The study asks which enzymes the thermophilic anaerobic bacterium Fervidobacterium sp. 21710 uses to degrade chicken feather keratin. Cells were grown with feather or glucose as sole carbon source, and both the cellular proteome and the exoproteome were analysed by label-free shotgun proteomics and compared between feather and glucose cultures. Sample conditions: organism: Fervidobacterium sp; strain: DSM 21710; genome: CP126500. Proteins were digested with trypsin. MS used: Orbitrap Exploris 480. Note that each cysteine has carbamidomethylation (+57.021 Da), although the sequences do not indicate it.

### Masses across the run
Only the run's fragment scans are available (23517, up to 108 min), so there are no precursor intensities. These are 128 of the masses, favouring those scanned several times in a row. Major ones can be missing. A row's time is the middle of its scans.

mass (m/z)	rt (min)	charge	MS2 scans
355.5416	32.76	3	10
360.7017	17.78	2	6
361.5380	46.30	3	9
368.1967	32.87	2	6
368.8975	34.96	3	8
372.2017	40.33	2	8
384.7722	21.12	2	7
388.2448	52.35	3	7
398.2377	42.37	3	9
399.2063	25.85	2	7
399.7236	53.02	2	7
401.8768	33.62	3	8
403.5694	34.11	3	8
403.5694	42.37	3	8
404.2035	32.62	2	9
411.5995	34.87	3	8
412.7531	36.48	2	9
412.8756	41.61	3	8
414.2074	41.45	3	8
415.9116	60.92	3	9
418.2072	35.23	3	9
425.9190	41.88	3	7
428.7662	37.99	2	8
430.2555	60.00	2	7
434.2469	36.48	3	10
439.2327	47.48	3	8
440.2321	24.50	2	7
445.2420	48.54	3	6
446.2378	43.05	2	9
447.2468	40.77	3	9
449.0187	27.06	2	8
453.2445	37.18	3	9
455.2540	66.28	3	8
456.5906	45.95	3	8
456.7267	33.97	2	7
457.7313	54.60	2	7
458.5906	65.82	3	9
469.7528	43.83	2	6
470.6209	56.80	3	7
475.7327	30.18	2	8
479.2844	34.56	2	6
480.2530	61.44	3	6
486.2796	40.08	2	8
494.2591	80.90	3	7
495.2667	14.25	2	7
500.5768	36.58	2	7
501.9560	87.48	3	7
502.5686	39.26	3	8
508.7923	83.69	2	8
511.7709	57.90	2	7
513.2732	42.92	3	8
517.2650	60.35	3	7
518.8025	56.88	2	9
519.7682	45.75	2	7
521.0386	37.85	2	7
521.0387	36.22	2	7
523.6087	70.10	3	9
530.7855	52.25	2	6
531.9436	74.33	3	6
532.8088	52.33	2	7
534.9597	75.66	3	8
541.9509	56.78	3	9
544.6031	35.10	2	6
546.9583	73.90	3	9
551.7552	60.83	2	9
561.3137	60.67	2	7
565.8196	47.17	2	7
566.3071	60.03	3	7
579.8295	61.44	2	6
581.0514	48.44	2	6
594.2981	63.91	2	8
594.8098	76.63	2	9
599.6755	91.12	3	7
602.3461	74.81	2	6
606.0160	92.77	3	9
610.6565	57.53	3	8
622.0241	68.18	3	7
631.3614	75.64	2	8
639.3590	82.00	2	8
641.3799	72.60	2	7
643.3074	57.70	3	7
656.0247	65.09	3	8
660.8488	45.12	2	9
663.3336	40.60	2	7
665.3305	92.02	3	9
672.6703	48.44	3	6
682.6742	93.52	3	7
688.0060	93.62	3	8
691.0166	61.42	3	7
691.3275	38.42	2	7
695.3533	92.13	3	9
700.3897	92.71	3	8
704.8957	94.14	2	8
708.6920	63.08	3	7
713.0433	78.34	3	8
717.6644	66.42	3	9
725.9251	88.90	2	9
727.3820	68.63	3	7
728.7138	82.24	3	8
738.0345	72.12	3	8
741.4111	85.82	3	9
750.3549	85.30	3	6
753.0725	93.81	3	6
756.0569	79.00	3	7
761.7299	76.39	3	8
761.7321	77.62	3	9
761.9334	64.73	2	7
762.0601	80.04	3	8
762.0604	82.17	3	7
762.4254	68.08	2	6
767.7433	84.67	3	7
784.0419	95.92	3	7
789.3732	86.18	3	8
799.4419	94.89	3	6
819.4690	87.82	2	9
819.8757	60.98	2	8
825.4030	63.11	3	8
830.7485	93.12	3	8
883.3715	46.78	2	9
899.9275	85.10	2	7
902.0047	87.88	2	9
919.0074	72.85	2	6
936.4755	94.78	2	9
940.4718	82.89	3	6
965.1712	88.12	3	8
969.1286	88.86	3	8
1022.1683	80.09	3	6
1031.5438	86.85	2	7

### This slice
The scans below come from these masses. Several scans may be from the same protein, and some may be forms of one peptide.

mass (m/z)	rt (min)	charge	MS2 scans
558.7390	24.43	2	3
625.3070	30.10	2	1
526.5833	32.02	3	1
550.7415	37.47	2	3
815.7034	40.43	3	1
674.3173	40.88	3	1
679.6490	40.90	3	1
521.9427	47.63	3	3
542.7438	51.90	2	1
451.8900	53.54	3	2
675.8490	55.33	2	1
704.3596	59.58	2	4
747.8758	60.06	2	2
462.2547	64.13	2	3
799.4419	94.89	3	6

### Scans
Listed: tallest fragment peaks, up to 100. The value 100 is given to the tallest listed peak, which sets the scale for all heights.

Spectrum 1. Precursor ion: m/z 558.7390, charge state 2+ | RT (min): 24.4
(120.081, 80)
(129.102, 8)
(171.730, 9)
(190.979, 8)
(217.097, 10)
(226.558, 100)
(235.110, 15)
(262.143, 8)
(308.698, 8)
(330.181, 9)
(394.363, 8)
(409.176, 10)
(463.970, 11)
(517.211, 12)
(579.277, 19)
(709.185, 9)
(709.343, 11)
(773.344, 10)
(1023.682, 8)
Best match: FDQM(+15.99)GLM(+15.99)DK
Probability correct: 90%
Alternatives: none
Ions assigned:
Imm-F 120.081
y1-H2O 129.102
a2 235.110
y2 262.143
y3 409.176
y5 579.277

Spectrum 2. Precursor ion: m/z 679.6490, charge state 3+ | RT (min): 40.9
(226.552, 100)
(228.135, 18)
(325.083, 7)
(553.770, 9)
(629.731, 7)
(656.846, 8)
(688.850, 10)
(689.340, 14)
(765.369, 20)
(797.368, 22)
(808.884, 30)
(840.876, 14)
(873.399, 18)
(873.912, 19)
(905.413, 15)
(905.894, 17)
Best match: LNESGCGNVIASERPM(+15.99)MR
Probability correct: 45%
Alternatives: LNESGCGNVIASERPMM(+15.99)R (confidence 45%)
Ions assigned, taking the likeliest candidate:
b2 228.135
y9++ 553.770
y12-CH4SO++ 656.846
y12++ 688.850
y14-CH4SO++ 765.369
y14++ 797.368
y15-CH4SO++ 808.884
y15++ 840.876
y16++ 905.413

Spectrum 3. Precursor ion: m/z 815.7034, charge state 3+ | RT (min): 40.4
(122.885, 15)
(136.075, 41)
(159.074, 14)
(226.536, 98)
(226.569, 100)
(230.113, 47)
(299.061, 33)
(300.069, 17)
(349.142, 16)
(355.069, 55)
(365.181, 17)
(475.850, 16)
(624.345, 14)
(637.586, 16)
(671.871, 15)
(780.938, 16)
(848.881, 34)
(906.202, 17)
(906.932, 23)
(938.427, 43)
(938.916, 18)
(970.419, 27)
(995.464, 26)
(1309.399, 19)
Best match: TGAYLNESGCGNVIASERPM(+15.99)M(+15.99)R
Probability correct: 60%
Alternatives: something else (confidence 40%)
Ions assigned:
Imm-Y 136.075
b2 159.074
b3 230.113
y15++ 848.881
y7 938.427
y17++ 970.419

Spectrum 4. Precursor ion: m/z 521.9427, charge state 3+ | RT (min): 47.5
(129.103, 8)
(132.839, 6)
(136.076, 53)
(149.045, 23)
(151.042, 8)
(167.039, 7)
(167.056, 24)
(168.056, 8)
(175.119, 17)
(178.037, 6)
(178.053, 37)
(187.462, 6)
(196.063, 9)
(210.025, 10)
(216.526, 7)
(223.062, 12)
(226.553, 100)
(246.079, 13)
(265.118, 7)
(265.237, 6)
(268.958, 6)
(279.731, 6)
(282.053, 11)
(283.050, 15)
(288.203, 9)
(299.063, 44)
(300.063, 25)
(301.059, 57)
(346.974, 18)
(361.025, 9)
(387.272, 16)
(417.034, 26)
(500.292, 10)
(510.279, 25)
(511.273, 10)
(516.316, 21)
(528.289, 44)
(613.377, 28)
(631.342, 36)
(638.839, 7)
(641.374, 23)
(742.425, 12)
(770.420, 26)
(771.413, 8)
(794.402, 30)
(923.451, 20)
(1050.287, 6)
Best match: RGVAGSIEYDEVIR
Probability correct: 99%
Alternatives: none
Ions assigned:
Imm-Y 136.076
y1 175.119
y2 288.203
y3 387.272
a6 500.292
b6-H2O 510.279
y4 516.316
b6 528.289
a7 613.377
y5 631.342
b7 641.374
a8 742.425
b8 770.420
y6 794.402
y7 923.451

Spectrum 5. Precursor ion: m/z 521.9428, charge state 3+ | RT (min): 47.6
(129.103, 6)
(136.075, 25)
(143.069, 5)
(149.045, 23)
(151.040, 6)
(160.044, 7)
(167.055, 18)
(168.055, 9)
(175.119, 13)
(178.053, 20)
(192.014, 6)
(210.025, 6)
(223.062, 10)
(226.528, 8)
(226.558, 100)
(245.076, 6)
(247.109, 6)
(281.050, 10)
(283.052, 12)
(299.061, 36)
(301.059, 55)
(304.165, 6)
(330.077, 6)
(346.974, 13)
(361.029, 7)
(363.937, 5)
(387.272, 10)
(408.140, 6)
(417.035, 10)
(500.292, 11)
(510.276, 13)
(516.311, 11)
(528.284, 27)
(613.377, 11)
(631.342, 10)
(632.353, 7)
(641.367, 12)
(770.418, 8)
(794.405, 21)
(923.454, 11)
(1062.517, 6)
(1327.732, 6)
The same precursor as scan 4 and at about the same time. The peaks in common include scan 4's b7, b8, y1, y3, y4, y5, y6 and y7.
Best match: RGVAGSIEYDEVIR
Probability correct: 99%
Alternatives: none
Ions assigned:
Imm-Y 136.075
y1 175.119
y3 387.272
int EYD 408.140
a6 500.292
b6-H2O 510.276
y4 516.311
b6 528.284
a7 613.377
y5 631.342
b7 641.367
b8 770.418
y6 794.405
y7 923.454

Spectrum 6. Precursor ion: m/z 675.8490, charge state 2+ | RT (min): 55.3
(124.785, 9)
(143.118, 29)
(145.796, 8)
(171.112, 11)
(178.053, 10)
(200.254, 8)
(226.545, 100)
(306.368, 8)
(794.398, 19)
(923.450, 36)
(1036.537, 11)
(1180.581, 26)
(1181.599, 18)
Best match: VAGSIEYDEVIR
Probability correct: 90%
Alternatives: none
Ions assigned:
a2 143.118
b2 171.112
y6 794.398
y7 923.450
y8 1036.537
y10 1180.581

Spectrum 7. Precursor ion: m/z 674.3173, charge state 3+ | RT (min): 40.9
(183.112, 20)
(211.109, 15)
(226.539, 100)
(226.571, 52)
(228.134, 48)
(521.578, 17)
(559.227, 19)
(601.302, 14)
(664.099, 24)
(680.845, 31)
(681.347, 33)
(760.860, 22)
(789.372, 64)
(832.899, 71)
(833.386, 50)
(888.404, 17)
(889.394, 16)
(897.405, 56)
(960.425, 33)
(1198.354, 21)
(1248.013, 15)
Best match: LNESGCGNVIASERPMMR
Probability correct: 90%
Alternatives: none
Ions assigned:
b2-NH3 211.109
b2 228.134
y12++ 680.845
y12++ iso1 681.347
y13++ 760.860
y14++ 789.372
y7-NH3 889.394
y16++ 897.405

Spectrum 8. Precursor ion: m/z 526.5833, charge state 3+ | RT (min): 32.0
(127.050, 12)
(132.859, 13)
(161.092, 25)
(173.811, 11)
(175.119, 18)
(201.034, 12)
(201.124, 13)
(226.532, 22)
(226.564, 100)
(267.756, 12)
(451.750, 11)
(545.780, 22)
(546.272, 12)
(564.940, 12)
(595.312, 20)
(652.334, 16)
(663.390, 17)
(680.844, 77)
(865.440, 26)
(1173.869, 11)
Best match: GCGNVIASERPMMR
Probability correct: 90%
Alternatives: none
Ions assigned:
y1 175.119
y9++ 545.780
y10++ 595.312
y11++ 652.334
y12++ 680.844

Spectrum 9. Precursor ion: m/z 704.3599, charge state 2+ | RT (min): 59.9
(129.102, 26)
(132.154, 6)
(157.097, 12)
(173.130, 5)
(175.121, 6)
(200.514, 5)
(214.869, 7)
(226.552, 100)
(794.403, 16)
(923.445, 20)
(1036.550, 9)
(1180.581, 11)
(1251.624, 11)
Relative to scan 6, this peptide measures about 57.02 Da heavier. Shared peaks include scan 6's y6, y7, y8 and y10.
Best match: GVAGSIEYDEVIR
Probability correct: 99%
Alternatives: none
Ions assigned:
a2 129.102
b2 157.097
y1 175.121
y6 794.403
y7 923.445
y8 1036.550
y10 1180.581
y11 1251.624

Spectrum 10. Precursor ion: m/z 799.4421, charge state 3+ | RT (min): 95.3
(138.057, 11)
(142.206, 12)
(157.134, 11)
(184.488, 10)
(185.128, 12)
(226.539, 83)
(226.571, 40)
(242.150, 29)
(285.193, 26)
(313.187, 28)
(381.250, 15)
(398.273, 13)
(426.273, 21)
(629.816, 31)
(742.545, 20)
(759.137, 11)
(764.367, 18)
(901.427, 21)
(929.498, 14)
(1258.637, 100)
Best match: LAGAILLTSQGIPFLHAGQDFAR
Probability correct: 90%
Alternatives: none
Ions assigned:
a2 157.134
b2 185.128
b3 242.150
a4 285.193
b4 313.187
a5 398.273
b5 426.273
y11++ 629.816
y7 764.367
y8 901.427
y17++ 929.498
y11 1258.637

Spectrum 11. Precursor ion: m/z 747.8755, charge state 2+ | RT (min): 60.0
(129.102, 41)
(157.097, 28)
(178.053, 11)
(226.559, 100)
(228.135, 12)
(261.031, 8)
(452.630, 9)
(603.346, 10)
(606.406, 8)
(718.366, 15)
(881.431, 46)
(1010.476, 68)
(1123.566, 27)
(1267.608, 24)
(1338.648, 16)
Against scan 9, this peptide measures about 87.03 Da heavier. The peaks in common include that scan's b2. Moved by the same mass: that scan's y6 to 881.431 (y7 here), y7 to 1010.476 (y8 here), y8 to 1123.566 (y9 here), y10 to 1267.608 (y11 here), y11 to 1338.648 (y12 here).
Best match: GVAGSIEYDEVIRS
Probability correct: 99%
Alternatives: none
Ions assigned:
a2 129.102
b2 157.097
b3 228.135
y5 603.346
y6 718.366
y7 881.431
y8 1010.476
y9 1123.566
y11 1267.608
y12 1338.648

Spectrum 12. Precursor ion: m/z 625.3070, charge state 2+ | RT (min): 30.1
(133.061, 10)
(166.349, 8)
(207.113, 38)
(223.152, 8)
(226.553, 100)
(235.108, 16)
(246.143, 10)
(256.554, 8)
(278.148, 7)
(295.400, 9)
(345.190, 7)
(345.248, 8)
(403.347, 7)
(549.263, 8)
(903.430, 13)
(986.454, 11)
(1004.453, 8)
Best match: SFAKDPQETIN
Probability correct: 99%
Alternatives: none
Ions assigned:
y1 133.061
a2 207.113
b2 235.108
y2 246.143
a3 278.148
b5 549.263
b8 903.430
b9-H2O 986.454
b9 1004.453

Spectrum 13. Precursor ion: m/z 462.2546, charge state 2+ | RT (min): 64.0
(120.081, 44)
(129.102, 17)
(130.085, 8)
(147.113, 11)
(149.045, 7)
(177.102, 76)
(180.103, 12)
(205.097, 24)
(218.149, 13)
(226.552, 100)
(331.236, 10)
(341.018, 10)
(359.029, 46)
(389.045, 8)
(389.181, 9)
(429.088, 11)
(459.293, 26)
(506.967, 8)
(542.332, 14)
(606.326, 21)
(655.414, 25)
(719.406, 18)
Best match: GFLM(+15.99)GALAK
Probability correct: 99%
Alternatives: none
Ions assigned:
Imm-F 120.081
y1-H2O 129.102
y1-NH3 130.085
y1 147.113
a2 177.102
b2 205.097
y2 218.149
y3 331.236
y5 459.293
y6-CH4SO 542.332
y6 606.326
y7-CH4SO 655.414
y7 719.406

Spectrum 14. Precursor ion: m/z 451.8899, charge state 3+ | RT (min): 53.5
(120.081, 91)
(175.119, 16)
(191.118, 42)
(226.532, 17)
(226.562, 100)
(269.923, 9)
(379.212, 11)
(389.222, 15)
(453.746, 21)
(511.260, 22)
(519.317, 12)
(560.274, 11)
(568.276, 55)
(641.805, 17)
Best match: AFNDEFRDALR
Probability correct: 85%
Alternatives: AFNDEFRDAIR (confidence 10%)
Ions assigned, taking the likeliest candidate:
Imm-F 120.081
y1 175.119
a2 191.118
y6++ 389.222
y7++ 453.746
y8++ 511.260
y9++ 568.276
y10++ 641.805

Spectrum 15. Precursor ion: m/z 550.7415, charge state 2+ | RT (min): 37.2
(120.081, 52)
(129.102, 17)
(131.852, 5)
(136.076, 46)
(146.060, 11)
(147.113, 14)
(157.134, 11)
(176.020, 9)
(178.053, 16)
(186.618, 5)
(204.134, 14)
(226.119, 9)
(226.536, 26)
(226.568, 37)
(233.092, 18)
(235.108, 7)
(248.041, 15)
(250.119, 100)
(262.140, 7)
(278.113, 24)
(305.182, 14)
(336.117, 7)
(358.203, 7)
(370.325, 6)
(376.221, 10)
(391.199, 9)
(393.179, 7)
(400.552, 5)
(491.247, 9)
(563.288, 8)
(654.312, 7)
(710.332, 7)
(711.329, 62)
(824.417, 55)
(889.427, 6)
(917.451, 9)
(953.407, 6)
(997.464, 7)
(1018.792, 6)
Compared with scan 1, the neutral mass is about 16.00 Da lighter. The peaks in common include scan 1's y2. Moved by the same mass: scan 1's y3 to 393.179, y5 to 563.288.
Best match: FDQM(+15.99)GLMDK
Probability correct: 99%
Alternatives: none
Ions assigned:
Imm-F 120.081
y1-H2O 129.102
y1 147.113
a2 235.108
y2 262.140
y3 393.179
y5 563.288
y6 710.332
y8 953.407

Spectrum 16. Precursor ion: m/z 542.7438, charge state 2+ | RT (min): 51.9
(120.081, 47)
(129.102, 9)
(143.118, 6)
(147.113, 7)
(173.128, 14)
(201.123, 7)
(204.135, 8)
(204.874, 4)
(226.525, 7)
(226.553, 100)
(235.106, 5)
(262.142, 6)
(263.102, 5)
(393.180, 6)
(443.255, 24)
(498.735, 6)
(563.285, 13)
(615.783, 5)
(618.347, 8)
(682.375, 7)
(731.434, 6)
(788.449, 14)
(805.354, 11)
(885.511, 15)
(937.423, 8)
Relative to scan 15, this peptide measures about 16.00 Da lighter. Recurring here: scan 15's y1, y2, y3 and y5.
Best match: FDQMGLMDK
Probability correct: 99%
Alternatives: none
Ions assigned:
Imm-F 120.081
y1-H2O 129.102
y1 147.113
a2 235.106
y2 262.142
b2 263.102
y3 393.180
y5 563.285
y7-NH3 805.354

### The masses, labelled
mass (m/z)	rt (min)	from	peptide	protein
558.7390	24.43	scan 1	FDQM(+15.99)GLM(+15.99)DK	pulA
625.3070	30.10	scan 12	SFAKDPQETIN	pulA
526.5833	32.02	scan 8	GCGNVIASERPMMR	pulA
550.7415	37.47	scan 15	FDQM(+15.99)GLMDK	pulA
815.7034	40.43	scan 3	TGAYLNESGCGNVIASERPM(+15.99)M(+15.99)R (uncertain)	pulA, if the peptide is right
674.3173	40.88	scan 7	LNESGCGNVIASERPMMR	pulA
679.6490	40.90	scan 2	LNESGCGNVIASERPM(+15.99)MR (site uncertain)	pulA
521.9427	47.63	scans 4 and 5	RGVAGSIEYDEVIR	pulA
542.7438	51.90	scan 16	FDQMGLMDK	pulA
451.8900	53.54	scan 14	AFNDEFRDALR	pulA
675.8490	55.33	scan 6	VAGSIEYDEVIR	pulA
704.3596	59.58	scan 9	GVAGSIEYDEVIR	pulA
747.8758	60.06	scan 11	GVAGSIEYDEVIRS	pulA
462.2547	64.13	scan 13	GFLM(+15.99)GALAK	pulA
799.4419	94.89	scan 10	LAGAILLTSQGIPFLHAGQDFAR	pulA

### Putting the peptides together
- Scans 1, 2, 4, 5, 6, 7, 8, 9, 10, 11, 12, 13, 14, 15 and 16: 11 peptides of pullulanase (pulA, Q9XDB5, Fervidobacterium pennivorans). These scans cover residues 504-521, 542-550, 595-605, 615-623, 629-653 and 690-712 of its 849 residues. Scan 3 may belong here too.